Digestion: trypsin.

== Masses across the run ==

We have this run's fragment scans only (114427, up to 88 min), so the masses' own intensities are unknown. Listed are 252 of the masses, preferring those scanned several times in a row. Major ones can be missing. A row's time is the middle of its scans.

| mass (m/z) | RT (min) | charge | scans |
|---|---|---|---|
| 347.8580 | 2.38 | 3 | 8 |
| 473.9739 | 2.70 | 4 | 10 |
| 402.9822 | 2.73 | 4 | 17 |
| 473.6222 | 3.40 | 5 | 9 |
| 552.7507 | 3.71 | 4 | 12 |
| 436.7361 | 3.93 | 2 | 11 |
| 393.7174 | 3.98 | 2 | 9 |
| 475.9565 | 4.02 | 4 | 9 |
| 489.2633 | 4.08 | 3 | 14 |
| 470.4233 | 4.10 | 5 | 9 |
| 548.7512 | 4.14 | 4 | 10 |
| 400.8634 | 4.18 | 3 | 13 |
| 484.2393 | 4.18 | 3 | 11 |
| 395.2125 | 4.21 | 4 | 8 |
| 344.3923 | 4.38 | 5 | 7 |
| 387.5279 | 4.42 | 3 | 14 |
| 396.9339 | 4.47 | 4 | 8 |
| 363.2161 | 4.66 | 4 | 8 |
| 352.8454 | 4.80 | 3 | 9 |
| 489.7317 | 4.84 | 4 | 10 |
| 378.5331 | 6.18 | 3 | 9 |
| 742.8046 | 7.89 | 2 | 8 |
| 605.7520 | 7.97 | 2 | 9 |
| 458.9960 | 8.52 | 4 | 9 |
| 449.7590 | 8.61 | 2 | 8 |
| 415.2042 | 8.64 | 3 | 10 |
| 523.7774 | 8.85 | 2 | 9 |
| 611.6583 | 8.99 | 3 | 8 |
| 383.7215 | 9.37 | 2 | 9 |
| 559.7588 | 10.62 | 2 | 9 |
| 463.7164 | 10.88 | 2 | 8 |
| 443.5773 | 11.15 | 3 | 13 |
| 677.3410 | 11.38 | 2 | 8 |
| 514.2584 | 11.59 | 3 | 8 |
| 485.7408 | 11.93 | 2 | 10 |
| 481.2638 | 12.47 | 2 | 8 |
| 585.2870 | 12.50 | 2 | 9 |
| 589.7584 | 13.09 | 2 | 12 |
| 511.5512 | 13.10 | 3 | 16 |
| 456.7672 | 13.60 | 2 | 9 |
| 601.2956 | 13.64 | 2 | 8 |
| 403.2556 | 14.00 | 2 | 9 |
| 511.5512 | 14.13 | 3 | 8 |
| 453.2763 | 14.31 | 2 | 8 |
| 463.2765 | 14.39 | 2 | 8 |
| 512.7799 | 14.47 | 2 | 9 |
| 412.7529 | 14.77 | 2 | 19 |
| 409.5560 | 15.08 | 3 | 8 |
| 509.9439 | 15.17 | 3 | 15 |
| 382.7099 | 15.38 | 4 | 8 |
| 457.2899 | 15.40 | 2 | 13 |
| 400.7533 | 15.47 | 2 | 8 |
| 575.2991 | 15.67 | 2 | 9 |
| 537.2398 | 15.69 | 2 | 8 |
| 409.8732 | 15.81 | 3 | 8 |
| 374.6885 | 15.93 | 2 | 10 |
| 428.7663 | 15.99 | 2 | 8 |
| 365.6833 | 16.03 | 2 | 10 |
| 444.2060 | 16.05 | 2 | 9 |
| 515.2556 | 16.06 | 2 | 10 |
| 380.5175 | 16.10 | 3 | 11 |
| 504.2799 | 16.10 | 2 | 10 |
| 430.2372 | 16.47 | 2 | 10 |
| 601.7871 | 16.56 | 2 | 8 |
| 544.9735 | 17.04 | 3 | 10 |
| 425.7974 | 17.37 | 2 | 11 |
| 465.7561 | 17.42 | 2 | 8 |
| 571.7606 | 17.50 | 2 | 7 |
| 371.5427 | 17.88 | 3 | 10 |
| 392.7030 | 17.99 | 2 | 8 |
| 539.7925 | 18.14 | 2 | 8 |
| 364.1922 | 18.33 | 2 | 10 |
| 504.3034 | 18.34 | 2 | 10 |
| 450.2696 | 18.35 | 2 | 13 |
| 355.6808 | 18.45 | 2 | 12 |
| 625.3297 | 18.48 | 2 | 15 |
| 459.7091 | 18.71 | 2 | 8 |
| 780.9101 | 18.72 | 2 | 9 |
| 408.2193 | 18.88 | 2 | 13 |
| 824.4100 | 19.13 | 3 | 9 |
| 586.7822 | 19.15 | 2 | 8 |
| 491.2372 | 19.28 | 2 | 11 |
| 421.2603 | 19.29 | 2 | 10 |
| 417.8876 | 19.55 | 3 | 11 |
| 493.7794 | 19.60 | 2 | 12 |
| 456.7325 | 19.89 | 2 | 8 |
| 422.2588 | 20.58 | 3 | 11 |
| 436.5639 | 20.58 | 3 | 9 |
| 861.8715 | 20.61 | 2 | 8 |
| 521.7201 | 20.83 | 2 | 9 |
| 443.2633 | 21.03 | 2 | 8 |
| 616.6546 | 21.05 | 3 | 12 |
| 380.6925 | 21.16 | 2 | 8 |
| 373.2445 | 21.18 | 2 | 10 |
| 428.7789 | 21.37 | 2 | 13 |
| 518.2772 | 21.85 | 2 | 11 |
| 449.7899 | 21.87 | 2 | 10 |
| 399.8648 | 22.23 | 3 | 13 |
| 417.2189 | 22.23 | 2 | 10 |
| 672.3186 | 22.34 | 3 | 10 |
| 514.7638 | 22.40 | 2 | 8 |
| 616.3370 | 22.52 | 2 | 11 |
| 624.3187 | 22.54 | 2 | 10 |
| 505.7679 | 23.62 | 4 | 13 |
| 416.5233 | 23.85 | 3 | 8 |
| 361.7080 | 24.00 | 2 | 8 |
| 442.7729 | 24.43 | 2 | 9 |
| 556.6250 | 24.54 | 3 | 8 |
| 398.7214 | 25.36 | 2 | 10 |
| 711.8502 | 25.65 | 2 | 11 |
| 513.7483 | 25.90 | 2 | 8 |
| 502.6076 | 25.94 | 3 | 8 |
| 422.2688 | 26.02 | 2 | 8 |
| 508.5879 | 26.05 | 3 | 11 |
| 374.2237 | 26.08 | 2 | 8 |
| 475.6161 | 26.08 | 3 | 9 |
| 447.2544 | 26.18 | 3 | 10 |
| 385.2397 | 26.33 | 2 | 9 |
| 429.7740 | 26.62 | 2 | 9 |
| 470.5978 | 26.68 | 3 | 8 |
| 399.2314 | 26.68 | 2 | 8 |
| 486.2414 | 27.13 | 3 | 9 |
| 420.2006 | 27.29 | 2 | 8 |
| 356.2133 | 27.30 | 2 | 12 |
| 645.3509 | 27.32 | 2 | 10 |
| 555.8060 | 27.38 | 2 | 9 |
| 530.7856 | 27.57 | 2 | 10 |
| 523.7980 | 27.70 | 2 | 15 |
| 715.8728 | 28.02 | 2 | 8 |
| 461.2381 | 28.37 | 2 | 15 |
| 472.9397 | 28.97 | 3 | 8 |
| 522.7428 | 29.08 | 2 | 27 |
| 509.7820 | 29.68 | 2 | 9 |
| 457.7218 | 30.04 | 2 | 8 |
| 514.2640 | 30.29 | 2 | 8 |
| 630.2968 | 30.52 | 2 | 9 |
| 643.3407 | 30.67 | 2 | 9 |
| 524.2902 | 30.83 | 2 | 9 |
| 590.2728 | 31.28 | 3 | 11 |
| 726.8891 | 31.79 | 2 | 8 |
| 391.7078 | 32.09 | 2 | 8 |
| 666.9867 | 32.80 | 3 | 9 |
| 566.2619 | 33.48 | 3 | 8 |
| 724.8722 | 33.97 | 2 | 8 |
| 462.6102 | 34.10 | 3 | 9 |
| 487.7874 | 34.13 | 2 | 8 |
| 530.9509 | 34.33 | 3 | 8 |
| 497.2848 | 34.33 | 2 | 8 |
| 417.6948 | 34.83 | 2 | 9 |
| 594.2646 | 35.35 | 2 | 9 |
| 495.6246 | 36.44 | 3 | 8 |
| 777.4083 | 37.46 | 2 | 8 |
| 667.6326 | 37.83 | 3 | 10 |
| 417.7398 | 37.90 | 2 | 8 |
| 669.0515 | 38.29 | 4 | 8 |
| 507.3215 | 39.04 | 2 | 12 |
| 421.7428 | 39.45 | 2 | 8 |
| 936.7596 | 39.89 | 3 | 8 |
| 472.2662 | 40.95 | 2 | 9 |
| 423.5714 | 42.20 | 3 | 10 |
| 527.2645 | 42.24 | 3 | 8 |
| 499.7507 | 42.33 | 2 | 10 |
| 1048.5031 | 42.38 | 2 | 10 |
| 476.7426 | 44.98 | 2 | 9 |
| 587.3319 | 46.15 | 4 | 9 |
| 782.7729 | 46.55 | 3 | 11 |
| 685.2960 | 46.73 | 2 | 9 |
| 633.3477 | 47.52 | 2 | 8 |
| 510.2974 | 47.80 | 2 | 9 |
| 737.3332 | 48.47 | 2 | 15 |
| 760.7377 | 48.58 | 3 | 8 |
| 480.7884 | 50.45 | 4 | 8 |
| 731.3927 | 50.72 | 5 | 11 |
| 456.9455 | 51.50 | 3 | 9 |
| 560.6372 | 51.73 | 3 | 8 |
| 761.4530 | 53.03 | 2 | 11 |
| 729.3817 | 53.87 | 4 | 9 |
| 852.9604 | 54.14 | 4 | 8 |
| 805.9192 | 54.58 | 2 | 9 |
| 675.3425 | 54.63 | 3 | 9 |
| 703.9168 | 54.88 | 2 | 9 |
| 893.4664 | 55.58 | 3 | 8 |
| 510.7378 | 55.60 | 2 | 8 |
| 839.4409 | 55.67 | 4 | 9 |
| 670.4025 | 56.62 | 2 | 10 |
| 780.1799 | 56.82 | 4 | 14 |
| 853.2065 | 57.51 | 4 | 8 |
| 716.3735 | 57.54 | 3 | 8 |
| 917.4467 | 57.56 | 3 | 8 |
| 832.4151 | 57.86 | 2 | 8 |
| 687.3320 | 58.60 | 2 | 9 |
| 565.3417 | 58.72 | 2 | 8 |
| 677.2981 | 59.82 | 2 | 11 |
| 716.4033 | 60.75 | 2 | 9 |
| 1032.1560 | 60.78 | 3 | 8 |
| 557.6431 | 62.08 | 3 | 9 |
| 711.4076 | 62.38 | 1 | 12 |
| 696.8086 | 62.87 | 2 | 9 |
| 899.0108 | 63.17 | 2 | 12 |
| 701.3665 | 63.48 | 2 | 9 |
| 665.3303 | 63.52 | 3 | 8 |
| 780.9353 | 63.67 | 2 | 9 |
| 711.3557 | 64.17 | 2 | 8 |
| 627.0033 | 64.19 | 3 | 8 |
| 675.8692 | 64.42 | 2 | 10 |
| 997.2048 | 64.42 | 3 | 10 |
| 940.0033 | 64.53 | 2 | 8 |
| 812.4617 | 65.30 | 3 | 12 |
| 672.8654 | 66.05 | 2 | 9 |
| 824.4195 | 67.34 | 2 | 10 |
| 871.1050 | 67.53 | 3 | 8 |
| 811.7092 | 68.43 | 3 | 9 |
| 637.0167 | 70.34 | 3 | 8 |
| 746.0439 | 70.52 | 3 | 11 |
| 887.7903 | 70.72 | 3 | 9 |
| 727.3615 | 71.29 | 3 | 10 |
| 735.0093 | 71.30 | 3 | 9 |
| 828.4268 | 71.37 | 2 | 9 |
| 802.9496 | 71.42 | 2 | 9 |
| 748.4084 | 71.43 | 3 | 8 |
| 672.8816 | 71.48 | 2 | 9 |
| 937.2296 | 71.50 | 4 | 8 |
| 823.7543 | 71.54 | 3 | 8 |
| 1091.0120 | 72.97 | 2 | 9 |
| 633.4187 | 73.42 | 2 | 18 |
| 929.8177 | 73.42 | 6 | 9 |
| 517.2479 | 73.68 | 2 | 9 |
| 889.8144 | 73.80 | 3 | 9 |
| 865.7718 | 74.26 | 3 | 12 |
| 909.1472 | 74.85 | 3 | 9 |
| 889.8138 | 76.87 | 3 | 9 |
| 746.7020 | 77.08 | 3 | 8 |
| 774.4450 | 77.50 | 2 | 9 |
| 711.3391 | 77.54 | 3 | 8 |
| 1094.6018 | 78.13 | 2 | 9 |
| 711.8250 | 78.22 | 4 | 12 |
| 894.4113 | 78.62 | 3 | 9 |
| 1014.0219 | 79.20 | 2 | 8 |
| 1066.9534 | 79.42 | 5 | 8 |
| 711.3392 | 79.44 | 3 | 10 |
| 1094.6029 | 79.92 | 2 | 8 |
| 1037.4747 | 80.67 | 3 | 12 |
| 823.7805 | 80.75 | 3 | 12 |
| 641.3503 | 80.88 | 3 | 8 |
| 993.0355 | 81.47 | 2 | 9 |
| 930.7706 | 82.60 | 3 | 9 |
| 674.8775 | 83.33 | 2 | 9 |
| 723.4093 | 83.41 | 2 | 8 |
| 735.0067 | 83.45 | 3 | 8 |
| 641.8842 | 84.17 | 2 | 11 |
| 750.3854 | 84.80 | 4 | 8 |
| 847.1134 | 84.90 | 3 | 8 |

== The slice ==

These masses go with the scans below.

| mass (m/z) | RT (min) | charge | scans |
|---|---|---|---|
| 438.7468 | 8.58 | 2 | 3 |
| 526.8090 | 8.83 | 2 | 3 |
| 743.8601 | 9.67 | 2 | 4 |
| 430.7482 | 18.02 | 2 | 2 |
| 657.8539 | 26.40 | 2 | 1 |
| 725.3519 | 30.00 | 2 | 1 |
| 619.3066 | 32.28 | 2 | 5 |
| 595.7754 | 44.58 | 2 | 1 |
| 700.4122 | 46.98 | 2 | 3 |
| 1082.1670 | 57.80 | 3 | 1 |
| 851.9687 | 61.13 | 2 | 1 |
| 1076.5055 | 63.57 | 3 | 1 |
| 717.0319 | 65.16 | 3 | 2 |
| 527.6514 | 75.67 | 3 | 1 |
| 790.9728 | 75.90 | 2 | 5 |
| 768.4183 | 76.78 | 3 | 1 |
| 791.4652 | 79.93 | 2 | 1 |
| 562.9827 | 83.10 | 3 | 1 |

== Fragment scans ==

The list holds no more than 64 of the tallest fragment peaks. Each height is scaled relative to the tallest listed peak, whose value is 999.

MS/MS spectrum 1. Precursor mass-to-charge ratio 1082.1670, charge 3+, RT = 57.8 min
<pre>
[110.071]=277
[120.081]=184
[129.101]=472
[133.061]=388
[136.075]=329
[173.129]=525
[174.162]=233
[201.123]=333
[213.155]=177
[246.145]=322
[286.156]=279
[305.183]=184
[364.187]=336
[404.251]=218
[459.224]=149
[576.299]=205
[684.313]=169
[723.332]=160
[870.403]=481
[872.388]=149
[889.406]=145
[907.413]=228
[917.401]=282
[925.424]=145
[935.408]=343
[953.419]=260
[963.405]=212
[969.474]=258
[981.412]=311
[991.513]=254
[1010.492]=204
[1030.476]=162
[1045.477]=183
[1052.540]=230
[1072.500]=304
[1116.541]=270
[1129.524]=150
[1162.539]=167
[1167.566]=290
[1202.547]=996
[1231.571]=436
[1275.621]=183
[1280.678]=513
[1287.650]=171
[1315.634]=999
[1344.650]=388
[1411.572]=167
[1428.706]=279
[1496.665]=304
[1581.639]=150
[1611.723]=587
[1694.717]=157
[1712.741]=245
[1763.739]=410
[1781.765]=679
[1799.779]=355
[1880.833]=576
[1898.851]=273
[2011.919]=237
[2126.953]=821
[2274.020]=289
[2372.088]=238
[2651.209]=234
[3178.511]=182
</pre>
Likeliest peptide: TVYVEHDIDGTHEDTSVLDFVFM[Oxidation]GDVGTK selected as M+2 [99%]
Annotated peaks: 110.071: Imm-H; 120.081: Imm-F; 129.101: y1-H2O; 136.075: Imm-Y; 173.129: a2; 201.123: b2; 305.183: y3; 364.187: b3; 404.251: y4; 576.299: y6; 684.313: b12^2; 723.332: y7; 870.403: y8; 969.474: y9; 1052.540: y10-CH4SO; 1072.500: b9; 1116.541: y10; 1129.524: b10; 1167.566: y11-CH4SO; 1231.571: y11; 1344.650: y12; 1496.665: b13; 1694.717: b15-H2O; 1712.741: b15; 1781.765: b16-H2O; 1799.779: b16; 1880.833: b17-H2O; 1898.851: b17; 2011.919: b18; 2126.953: b19; 2274.020: b20; 2651.209: y24

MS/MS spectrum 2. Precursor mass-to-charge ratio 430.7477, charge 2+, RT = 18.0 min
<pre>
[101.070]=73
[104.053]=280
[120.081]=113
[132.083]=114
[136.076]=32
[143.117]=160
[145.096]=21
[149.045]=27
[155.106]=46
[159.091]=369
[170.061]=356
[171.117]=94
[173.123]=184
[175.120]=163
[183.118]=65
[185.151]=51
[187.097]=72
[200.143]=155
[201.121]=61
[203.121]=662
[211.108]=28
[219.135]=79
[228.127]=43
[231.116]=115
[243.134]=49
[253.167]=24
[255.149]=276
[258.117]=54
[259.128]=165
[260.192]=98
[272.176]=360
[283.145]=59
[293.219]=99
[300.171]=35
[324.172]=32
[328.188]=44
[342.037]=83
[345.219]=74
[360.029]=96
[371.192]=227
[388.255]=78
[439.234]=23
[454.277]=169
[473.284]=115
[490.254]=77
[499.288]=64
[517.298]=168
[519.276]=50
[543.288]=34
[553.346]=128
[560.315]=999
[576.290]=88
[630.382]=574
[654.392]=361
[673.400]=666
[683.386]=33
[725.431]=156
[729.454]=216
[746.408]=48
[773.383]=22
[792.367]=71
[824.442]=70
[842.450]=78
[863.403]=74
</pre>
Likeliest peptide: MVIEQLK [90%]
Annotated peaks: 101.070: Imm-Q; 104.053: Imm-M; 203.121: a2; 231.116: b2; 371.192: int IEQ; 388.255: y3; 499.288: y4-H2O; 517.298: y4; 630.382: y5; 729.454: y6

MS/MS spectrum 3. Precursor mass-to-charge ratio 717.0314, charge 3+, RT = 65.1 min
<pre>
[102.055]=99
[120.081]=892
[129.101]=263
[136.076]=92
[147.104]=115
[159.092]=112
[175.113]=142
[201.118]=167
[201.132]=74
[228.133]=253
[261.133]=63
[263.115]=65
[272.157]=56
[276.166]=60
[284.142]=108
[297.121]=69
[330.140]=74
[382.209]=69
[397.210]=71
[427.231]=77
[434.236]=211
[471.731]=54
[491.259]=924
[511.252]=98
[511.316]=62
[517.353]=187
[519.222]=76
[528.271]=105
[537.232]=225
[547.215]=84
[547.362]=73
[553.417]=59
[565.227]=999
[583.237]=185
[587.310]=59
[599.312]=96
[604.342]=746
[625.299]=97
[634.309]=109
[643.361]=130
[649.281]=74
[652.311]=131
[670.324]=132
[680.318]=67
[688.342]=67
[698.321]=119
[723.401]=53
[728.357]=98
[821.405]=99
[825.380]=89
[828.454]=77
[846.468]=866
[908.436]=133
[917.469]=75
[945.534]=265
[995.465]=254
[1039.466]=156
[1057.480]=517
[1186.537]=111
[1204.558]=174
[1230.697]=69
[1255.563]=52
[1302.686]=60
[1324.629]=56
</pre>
Likeliest peptide: QANLTAEDVDFVEIIGGTTR [99%]
Annotated peaks: 102.055: Imm-E; 120.081: Imm-F; 228.133: int NL; 276.166: y2; 297.121: b3-NH3; 427.231: b4; 434.236: y4; 491.259: y5; 511.252: b5-NH3; 528.271: b5; 587.310: y6-NH3; 599.312: b6; 604.342: y6; 728.357: b7; 825.380: b8-H2O; 828.454: y8-H2O; 846.468: y8; 945.534: y9; 1039.466: b10-H2O; 1057.480: b10; 1186.537: b11-H2O; 1204.558: b11

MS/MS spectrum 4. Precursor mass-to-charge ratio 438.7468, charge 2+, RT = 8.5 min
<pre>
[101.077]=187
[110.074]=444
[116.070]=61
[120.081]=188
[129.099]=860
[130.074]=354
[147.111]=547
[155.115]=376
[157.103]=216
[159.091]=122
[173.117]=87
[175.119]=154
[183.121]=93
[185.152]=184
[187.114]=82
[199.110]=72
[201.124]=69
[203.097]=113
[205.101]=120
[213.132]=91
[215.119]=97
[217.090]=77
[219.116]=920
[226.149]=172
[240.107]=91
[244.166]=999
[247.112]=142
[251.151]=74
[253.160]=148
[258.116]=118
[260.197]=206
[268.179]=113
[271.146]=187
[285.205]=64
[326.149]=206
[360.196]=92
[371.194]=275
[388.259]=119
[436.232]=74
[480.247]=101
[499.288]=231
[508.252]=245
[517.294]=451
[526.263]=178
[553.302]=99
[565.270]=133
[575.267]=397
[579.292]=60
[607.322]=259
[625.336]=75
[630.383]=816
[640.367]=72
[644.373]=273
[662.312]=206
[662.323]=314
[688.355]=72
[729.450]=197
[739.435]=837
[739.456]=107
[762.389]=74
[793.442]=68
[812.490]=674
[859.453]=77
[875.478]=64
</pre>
Against scan 2, this peptide measures about 16.00 Da heavier. Shared peaks include scan 2's y3, y4, y5 and y6. Shifted by that mass: that scan's b2 to 247.112.
Likeliest peptide: M[Oxidation]VIEQLK [99%]
Annotated peaks: 147.111: y1; 219.116: a2; 247.112: b2; 260.197: y2; 360.196: b3; 371.194: int IEQ; 388.259: y3; 499.288: y4-H2O; 517.294: y4; 553.302: b5-CH4SO; 630.383: y5; 729.450: y6

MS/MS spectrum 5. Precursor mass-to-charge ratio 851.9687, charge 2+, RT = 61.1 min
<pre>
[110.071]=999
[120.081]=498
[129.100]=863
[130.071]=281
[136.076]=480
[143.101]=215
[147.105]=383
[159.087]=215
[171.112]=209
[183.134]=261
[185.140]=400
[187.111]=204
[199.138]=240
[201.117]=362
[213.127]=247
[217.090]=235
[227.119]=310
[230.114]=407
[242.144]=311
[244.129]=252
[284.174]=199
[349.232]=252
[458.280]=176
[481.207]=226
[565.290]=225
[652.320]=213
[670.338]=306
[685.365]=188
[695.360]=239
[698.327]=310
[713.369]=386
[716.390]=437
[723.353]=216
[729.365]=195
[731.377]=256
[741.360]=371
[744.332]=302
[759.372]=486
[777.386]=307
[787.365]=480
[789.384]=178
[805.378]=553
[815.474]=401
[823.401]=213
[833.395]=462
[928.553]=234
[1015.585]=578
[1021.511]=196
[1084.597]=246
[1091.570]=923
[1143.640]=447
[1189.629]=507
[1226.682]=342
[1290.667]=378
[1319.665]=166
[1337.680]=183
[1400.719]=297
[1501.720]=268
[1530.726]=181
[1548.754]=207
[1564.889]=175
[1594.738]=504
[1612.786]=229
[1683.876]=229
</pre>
Likeliest peptide: GLLQM[Oxidation]QSLVEELGLR selected as M+1 [90%]
Annotated peaks: 171.112: b2; 716.390: y6; 815.474: y7; 928.553: y8; 1015.585: y9; 1143.640: y10; 1226.682: y11-CH4SO; 1290.667: y11; 1400.719: y12-H2O

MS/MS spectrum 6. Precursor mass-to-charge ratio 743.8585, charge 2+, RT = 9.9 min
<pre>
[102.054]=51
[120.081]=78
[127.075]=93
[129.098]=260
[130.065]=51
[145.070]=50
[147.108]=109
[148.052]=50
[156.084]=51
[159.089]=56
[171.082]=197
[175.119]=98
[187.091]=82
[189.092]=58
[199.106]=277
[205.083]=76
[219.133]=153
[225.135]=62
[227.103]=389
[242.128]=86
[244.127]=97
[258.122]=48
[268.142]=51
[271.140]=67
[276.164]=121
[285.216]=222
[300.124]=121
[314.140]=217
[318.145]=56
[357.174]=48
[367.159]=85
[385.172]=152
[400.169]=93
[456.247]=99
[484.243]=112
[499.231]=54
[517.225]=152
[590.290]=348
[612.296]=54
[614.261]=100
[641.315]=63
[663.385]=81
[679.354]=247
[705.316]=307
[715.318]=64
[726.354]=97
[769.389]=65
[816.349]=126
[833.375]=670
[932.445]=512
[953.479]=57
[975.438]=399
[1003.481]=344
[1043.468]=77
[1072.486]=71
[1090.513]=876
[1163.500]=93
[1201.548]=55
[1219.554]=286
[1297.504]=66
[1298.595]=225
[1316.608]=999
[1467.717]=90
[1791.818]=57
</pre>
Likeliest peptide: GLPESAVQDGQETR [99%]
Annotated peaks: 102.054: Imm-E; 175.119: y1; 227.103: int PE; 276.164: y2; 385.172: int PESA; 456.247: a5; 484.243: b5; 590.290: y5; 612.296: int PESAVQ; 705.316: y6; 816.349: y7-NH3; 833.375: y7; 932.445: y8; 1003.481: y9; 1090.513: y10; 1201.548: y11-H2O; 1219.554: y11; 1298.595: y12-H2O; 1316.608: y12

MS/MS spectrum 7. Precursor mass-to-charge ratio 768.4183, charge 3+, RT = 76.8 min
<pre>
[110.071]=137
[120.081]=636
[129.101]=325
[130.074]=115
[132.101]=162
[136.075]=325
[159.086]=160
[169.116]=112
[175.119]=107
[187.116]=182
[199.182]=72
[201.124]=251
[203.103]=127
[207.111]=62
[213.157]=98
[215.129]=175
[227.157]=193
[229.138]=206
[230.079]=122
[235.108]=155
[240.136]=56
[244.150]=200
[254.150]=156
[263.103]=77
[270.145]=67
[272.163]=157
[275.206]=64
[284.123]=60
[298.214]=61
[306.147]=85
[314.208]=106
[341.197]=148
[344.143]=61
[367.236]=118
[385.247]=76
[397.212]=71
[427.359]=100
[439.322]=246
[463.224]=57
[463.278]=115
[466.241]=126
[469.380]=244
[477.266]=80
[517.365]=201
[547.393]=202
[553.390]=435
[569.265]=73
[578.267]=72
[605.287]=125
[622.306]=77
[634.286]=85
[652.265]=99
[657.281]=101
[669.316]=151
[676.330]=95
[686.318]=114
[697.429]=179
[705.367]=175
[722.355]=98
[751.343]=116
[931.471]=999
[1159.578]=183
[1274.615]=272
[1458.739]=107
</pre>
Likeliest peptide: LASILLSFALDDIPEVESDKK [90%]
Annotated peaks: 120.081: Imm-F; 129.101: y1-H2O; 254.150: b3-H2O; 272.163: b3; 275.206: y2; 306.147: int SFA; 314.208: int SIL; 344.143: int LDD; 367.236: b4-H2O; 385.247: b4; 466.241: y8^2; 477.266: y4; 705.367: y6; 931.471: y8; 1159.578: y10; 1274.615: y11; 1458.739: y13

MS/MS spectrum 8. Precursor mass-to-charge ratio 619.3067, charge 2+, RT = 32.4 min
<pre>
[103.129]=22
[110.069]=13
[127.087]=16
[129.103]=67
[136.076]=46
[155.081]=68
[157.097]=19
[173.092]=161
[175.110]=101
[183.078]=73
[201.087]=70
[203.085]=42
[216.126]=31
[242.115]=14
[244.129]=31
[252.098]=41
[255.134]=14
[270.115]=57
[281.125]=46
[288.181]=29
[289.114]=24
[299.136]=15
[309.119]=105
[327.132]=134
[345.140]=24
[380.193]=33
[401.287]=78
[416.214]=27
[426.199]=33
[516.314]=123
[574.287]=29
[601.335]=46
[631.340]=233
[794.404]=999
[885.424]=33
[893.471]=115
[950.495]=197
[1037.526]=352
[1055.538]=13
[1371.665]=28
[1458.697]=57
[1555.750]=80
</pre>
Likeliest peptide: EASGVYDDLIR [99%]
Annotated peaks: 129.103: int GV-CO; 136.076: Imm-Y; 157.097: int GV; 173.092: a2; 183.078: b2-H2O; 201.087: b2; 244.129: int SGV; 327.132: b4-H2O; 345.140: b4; 401.287: y3; 426.199: b5-H2O; 516.314: y4; 631.340: y5; 794.404: y6; 893.471: y7; 950.495: y8; 1037.526: y9

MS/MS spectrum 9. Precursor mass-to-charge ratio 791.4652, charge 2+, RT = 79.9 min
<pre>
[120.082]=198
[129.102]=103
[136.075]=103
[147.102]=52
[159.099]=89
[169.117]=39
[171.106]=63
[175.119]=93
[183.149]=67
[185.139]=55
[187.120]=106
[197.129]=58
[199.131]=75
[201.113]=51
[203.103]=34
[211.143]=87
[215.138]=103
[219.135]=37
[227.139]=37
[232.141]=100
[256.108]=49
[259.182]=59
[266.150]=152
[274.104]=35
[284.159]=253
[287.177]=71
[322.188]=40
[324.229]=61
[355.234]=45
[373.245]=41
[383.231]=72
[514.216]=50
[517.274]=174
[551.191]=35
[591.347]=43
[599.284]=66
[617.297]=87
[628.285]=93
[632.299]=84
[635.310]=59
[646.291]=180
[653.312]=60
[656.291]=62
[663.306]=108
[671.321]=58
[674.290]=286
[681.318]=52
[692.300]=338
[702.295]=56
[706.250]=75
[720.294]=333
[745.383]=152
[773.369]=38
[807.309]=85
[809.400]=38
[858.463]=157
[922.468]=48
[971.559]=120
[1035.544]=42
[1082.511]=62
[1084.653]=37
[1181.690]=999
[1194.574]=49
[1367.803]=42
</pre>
Likeliest peptide: LTSVPLLILN[Deamidated]GIDGR [99%]
Annotated peaks: 175.119: y1; 197.129: b2-H2O; 215.138: b2; 232.141: y2; 284.159: b3-H2O; 324.229: int PLL; 383.231: b4-H2O; 517.274: y5; 591.347: y11^2; 632.299: y6; 745.383: y7; 858.463: y8; 971.559: y9; 1181.690: y11; 1367.803: y13

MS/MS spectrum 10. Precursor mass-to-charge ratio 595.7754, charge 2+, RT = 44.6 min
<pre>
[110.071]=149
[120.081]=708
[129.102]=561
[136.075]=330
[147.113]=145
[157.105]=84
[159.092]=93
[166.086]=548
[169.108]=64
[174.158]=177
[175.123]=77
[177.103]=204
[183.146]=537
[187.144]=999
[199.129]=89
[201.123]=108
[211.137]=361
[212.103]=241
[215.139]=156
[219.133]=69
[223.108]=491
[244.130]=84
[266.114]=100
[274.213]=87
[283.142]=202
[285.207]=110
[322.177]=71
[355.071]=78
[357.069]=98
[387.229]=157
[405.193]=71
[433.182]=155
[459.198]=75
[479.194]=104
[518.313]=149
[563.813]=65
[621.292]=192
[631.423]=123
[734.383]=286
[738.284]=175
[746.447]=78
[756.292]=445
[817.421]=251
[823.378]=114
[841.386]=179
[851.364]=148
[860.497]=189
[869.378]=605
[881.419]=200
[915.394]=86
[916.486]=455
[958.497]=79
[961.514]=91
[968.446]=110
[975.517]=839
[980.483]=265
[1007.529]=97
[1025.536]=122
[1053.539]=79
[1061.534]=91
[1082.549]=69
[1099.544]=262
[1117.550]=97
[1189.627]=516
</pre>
Likeliest peptide: EHGPYDGIVGF [70%]
Annotated peaks: 110.071: Imm-H; 120.081: Imm-F; 136.075: Imm-Y; 166.086: y1; 223.108: y2; 322.177: y3; 738.284: b7-H2O; 756.292: b7; 841.386: a8; 851.364: b8-H2O; 869.378: b8; 968.446: b9

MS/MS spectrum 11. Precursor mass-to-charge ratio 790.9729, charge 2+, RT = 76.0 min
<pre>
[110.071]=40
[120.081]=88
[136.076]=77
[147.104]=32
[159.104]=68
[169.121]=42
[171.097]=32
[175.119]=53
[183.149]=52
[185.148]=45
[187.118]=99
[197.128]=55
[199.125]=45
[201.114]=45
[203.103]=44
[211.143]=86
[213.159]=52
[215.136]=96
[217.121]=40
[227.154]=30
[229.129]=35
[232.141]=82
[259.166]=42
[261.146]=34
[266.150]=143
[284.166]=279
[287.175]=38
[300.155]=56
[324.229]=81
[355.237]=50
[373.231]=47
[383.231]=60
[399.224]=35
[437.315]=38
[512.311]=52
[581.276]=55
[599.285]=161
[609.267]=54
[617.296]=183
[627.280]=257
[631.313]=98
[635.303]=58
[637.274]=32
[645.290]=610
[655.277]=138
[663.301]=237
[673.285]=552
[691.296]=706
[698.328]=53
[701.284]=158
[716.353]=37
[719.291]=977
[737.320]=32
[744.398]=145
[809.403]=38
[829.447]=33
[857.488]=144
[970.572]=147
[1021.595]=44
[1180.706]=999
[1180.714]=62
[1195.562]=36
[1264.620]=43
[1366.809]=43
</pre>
Relative to scan 9, this peptide measures about 0.98 Da lighter. The peaks in common include scan 9's b2, y1 and y2. Moved by the same mass: that scan's y6 to 631.313, y7 to 744.398, y8 to 857.488, y9 to 970.572, y11 to 1180.706.
Likeliest peptide: LTSVPLLILNGIDGR [99%]
Annotated peaks: 175.119: y1; 197.128: b2-H2O; 215.136: b2; 232.141: y2; 324.229: int PLL; 383.231: b4-H2O; 437.315: int PLLI; 631.313: y6; 744.398: y7; 857.488: y8; 970.572: y9; 1180.706: y11; 1366.809: y13

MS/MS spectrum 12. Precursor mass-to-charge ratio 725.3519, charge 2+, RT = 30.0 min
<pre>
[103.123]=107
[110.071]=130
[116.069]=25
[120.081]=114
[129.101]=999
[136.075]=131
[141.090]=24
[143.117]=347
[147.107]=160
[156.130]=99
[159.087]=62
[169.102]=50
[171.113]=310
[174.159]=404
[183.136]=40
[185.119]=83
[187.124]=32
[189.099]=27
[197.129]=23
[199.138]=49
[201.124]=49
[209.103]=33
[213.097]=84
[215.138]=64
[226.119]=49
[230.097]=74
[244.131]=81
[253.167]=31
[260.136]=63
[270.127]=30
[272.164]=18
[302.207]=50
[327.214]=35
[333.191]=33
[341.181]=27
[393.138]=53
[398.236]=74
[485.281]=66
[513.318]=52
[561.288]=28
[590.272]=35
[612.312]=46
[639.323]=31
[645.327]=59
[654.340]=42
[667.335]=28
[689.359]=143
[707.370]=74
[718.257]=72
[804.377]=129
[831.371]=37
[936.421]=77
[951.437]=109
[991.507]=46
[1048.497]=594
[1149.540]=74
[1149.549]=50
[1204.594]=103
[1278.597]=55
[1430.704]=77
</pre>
Likeliest peptide: AVETPFDQDDLAK selected as M+1 [99%]
Annotated peaks: 120.081: Imm-F; 129.101: y1-H2O; 143.117: a2; 171.113: b2; 201.124: y2-NH3; 272.164: a3; 561.288: y5; 645.327: b6; 689.359: y6; 804.377: y7; 951.437: y8; 1048.497: y9; 1149.540: y10; 1278.597: y11

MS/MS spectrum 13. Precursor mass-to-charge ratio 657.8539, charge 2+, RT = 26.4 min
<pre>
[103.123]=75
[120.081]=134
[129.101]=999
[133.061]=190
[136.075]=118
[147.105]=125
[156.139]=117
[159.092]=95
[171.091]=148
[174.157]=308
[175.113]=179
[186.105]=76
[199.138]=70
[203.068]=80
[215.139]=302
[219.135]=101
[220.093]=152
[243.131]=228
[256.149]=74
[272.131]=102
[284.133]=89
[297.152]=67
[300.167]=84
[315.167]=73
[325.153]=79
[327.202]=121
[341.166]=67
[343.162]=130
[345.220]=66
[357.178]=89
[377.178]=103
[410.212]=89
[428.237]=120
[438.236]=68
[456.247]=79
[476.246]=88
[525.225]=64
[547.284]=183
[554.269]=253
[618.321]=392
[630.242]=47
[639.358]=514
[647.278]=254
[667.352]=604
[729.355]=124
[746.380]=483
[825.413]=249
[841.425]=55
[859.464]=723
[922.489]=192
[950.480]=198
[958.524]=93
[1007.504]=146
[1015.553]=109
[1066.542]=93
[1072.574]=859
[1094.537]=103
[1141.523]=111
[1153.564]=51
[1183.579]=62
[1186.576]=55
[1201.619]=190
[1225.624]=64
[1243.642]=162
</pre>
Likeliest peptide: IEGGVLQAAVSDR [99%]
Annotated peaks: 215.139: a2; 243.131: b2; 327.202: int GGVL; 343.162: int EGGV; 357.178: b4; 377.178: y3; 438.236: b5-H2O; 456.247: b5; 476.246: y4; 547.284: y5; 618.321: y6; 729.355: y7-NH3; 746.380: y7; 859.464: y8; 958.524: y9; 1015.553: y10; 1072.574: y11; 1201.619: y12

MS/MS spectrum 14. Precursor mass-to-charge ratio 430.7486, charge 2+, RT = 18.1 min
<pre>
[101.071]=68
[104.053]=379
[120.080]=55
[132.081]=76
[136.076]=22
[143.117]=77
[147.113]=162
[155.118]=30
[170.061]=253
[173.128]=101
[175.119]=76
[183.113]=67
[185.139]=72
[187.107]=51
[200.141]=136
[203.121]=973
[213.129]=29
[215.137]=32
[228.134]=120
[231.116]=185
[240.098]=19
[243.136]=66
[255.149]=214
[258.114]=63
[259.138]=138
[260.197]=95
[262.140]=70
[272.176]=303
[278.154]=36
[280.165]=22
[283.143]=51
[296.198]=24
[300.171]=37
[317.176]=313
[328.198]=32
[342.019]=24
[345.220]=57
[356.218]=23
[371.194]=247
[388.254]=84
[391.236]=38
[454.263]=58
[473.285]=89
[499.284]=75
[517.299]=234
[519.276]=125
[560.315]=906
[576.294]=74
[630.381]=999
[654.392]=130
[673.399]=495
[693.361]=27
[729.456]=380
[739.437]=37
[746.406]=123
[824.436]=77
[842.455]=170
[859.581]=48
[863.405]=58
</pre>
Same precursor as scan 2 and at about the same time. Shared peaks include scan 2's b2, y3, y4, y5 and y6.
Likeliest peptide: MVIEQLK [99%]
Annotated peaks: 101.071: Imm-Q; 104.053: Imm-M; 147.113: y1; 203.121: a2; 231.116: b2; 260.197: y2; 356.218: y6-H2O^2; 371.194: int IEQ; 388.254: y3; 499.284: y4-H2O; 517.299: y4; 630.381: y5; 729.456: y6

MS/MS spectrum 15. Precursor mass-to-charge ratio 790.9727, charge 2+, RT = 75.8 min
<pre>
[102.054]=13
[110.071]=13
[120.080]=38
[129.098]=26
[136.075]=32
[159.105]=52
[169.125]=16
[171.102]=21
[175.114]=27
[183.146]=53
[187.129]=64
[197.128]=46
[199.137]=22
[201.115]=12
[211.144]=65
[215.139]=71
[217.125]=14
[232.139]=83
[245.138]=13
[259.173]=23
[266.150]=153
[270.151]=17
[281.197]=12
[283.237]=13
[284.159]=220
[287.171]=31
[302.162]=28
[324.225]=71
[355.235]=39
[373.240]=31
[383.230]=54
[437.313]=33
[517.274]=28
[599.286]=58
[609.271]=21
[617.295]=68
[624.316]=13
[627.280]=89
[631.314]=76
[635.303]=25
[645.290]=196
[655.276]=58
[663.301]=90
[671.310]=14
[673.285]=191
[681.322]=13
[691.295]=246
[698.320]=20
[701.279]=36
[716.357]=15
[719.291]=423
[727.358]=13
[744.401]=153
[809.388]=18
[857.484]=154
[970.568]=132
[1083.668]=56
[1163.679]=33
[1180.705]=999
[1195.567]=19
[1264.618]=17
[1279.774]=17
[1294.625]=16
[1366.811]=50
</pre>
The same precursor as scan 11 and at about the same time. Shared peaks include scan 11's b2, y2, y6, y7, y8, y9, y11 and y13.
Likeliest peptide: LTSVPLLILNGIDGR [99%]
Annotated peaks: 197.128: b2-H2O; 211.144: int PL; 215.139: b2; 232.139: y2; 284.159: b3-H2O; 383.230: b4-H2O; 437.313: int PLLI; 517.274: y5; 631.314: y6; 744.401: y7; 857.484: y8; 970.568: y9; 1163.679: y11-NH3; 1180.705: y11; 1279.774: y12; 1366.811: y13

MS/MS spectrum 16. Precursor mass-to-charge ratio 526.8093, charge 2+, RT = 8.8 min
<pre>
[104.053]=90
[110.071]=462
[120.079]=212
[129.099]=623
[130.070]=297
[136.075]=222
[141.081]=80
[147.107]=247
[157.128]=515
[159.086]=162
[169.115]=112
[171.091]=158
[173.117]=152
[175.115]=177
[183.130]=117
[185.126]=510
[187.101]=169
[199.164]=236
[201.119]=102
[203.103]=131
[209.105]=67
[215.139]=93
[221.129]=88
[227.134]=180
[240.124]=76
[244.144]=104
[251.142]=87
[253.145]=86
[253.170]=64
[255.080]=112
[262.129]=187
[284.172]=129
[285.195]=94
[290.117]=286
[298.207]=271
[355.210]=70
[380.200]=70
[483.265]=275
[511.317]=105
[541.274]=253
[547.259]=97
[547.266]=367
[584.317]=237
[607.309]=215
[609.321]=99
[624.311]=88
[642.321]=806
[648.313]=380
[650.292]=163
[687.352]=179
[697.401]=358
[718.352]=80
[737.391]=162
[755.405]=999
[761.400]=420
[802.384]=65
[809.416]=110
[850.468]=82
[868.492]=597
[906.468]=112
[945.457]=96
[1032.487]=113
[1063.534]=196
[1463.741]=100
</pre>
Likeliest peptide: ALILTGEAHK [99%]
Annotated peaks: 110.071: Imm-H; 185.126: b2; 284.172: y2; 355.210: y3; 541.274: y5; 624.311: y6-H2O; 642.321: y6; 737.391: y7-H2O; 755.405: y7; 868.492: y8

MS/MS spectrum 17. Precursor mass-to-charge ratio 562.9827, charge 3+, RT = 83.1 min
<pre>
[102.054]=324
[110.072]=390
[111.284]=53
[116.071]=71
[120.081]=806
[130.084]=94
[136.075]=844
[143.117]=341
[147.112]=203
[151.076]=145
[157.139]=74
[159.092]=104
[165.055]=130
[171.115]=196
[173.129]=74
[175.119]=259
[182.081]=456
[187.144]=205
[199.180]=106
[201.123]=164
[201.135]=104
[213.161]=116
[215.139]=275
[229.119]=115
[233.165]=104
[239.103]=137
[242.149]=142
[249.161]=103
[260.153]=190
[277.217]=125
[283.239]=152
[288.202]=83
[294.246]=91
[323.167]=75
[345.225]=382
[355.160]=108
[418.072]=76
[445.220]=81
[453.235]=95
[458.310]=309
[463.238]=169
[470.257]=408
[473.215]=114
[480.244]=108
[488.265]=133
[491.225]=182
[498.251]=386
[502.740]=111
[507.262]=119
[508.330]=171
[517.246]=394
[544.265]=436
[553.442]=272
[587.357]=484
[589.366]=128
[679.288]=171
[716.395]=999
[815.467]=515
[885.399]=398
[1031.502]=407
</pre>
Likeliest peptide: GLLQMQSLVEELGLR selected as M+1 [99%]
Annotated peaks: 102.054: Imm-E; 143.117: a2; 171.115: b2; 175.119: y1; 288.202: y2; 345.225: y3; 458.310: y4; 587.357: y5; 716.395: y6; 815.467: y7

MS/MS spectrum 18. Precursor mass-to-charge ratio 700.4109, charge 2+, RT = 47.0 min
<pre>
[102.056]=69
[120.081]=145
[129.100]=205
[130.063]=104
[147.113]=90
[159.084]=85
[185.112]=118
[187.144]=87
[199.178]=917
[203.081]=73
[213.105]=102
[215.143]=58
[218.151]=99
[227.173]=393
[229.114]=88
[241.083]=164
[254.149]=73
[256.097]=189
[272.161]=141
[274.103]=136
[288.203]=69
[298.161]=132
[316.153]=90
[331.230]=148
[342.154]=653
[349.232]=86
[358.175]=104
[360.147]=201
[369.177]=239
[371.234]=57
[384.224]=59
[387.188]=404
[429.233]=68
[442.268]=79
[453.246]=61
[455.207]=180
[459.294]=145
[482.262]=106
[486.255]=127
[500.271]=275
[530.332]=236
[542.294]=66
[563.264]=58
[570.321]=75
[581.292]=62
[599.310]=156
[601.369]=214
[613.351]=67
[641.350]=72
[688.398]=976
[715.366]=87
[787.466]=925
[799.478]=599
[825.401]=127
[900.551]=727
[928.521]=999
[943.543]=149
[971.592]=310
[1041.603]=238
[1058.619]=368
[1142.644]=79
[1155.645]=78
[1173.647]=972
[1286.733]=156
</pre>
Likeliest peptide: ILDSALVSAAQLAK [99%]
Annotated peaks: 129.100: y1-H2O; 147.113: y1; 199.178: a2; 218.151: y2; 227.173: b2; 254.149: int SAL-H2O; 272.161: int SAL; 274.103: int DSA; 331.230: y3; 384.224: int AAQL; 387.188: int LDSA; 429.233: b4; 442.268: y4-NH3; 459.294: y4; 482.262: b5-H2O; 500.271: b5; 530.332: y5; 601.369: y6; 613.351: b6; 688.398: y7; 787.466: y8; 900.551: y9; 971.592: y10; 1041.603: y11-NH3; 1058.619: y11; 1155.645: y12-H2O; 1173.647: y12; 1286.733: y13

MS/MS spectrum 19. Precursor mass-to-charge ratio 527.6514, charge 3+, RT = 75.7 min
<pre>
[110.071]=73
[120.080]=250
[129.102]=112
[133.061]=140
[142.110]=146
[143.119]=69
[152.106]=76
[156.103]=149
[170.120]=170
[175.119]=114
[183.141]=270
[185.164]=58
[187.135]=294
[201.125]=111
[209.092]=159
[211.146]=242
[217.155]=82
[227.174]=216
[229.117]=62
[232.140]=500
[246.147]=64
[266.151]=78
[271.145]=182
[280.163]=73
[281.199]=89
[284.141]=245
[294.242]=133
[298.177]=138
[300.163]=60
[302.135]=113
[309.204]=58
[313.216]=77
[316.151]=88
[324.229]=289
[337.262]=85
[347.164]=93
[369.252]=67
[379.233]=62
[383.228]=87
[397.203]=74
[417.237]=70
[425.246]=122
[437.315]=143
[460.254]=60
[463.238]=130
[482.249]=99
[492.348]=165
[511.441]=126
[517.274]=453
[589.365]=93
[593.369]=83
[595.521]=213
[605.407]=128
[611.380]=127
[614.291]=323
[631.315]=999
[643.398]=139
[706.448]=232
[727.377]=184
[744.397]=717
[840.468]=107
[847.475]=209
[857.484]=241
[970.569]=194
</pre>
The same neutral mass as scan 11, in a different charge state and at about the same time. Shared peaks include that scan's y1, y2, y6, y7, y8 and y9.
Likeliest peptide: LTSVPLLILNGIDGR [99%]
Annotated peaks: 175.119: y1; 201.125: int ID-CO; 211.146: int PL; 227.174: int LL; 229.117: int ID; 232.140: y2; 324.229: int PLL; 347.164: y3; 383.228: b4-H2O; 437.315: int PLLI; 460.254: y4; 517.274: y5; 593.369: b6-H2O; 611.380: b6; 614.291: y6-NH3; 631.315: y6; 706.448: b7-H2O; 727.377: y7-NH3; 744.397: y7; 857.484: y8; 970.569: y9

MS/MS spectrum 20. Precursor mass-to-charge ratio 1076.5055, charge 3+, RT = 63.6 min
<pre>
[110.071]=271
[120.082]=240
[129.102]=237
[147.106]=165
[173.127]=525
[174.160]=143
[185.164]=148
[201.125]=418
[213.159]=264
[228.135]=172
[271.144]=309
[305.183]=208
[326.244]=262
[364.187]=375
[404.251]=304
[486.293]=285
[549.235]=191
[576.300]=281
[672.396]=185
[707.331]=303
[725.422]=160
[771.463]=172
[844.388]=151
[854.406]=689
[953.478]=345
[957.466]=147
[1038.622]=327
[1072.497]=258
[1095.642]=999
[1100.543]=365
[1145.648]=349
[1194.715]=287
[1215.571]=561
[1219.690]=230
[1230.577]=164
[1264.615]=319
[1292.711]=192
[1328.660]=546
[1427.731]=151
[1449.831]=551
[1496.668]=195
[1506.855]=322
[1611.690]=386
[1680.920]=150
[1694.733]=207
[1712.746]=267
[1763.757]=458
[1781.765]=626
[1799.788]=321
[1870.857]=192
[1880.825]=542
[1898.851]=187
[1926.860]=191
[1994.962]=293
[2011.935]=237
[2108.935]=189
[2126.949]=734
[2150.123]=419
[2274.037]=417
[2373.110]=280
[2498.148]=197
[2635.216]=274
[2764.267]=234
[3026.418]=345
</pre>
Likeliest peptide: TVYVEHDIDGTHEDTSVLDFVFMGDVGTK selected as M+1 [99%]
Annotated peaks: 110.071: Imm-H; 120.082: Imm-F; 129.102: y1-H2O; 173.127: a2; 185.164: int VL-CO; 201.125: b2; 213.159: int VL; 305.183: y3; 364.187: b3; 404.251: y4; 576.300: y6; 707.331: y7; 844.388: b7; 854.406: y8; 953.478: y9; 957.466: b8; 1072.497: b9; 1100.543: y10; 1215.571: y11; 1230.577: b11; 1328.660: y12; 1427.731: y13; 1496.668: b13; 1611.690: b14; 1694.733: b15-H2O; 1712.746: b15; 1781.765: b16-H2O; 1799.788: b16; 1870.857: a17; 1880.825: b17-H2O; 1898.851: b17; 2011.935: b18; 2108.935: b19-H2O; 2126.949: b19; 2274.037: b20; 2373.110: b21; 2498.148: y23; 2635.216: y24; 2764.267: y25; 3026.418: y27

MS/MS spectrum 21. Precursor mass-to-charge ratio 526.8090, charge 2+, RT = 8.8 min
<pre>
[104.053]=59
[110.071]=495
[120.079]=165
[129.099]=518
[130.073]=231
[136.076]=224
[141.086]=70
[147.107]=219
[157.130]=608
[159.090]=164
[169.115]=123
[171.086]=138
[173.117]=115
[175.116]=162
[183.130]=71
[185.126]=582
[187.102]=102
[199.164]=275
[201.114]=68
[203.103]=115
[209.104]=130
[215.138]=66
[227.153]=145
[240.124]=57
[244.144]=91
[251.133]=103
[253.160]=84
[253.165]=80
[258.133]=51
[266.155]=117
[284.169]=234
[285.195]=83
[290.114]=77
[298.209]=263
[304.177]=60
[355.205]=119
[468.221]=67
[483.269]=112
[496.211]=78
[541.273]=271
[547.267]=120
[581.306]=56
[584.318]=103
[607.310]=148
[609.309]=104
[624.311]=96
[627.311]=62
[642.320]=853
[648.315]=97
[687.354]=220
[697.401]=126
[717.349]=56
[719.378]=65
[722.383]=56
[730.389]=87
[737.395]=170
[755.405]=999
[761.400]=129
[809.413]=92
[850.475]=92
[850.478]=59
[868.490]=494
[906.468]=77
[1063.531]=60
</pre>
Same precursor as scan 16 and at about the same time. Shared peaks include scan 16's b2, y2, y3, y5, y6, y7 and y8.
Likeliest peptide: ALILTGEAHK [99%]
Annotated peaks: 110.071: Imm-H; 185.126: b2; 209.104: int AH; 215.138: int LT; 284.169: y2; 298.209: b3; 355.205: y3; 541.273: y5; 624.311: y6-H2O; 642.320: y6; 737.395: y7-H2O; 755.405: y7; 850.478: y8-H2O; 868.490: y8

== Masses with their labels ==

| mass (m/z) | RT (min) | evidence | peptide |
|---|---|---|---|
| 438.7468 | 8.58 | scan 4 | M[Oxidation]VIEQLK |
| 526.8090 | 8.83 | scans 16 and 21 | ALILTGEAHK |
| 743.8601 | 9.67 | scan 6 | GLPESAVQDGQETR |
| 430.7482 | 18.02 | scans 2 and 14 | MVIEQLK |
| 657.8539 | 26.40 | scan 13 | IEGGVLQAAVSDR |
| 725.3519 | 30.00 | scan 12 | AVETPFDQDDLAK selected as M+1 |
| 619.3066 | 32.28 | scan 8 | EASGVYDDLIR |
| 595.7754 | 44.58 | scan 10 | EHGPYDGIVGF (uncertain) |
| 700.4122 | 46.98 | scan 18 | ILDSALVSAAQLAK |
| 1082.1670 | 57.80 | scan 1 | TVYVEHDIDGTHEDTSVLDFVFM[Oxidation]GDVGTK selected as M+2 |
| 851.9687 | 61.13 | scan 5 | GLLQM[Oxidation]QSLVEELGLR selected as M+1 |
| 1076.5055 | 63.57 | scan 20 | TVYVEHDIDGTHEDTSVLDFVFMGDVGTK selected as M+1 |
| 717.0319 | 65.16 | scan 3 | QANLTAEDVDFVEIIGGTTR |
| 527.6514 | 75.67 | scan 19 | LTSVPLLILNGIDGR |
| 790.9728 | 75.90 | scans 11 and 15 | LTSVPLLILNGIDGR |
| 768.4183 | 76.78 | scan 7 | LASILLSFALDDIPEVESDKK |
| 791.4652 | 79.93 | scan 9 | LTSVPLLILN[Deamidated]GIDGR |
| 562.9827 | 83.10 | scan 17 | GLLQMQSLVEELGLR selected as M+1 |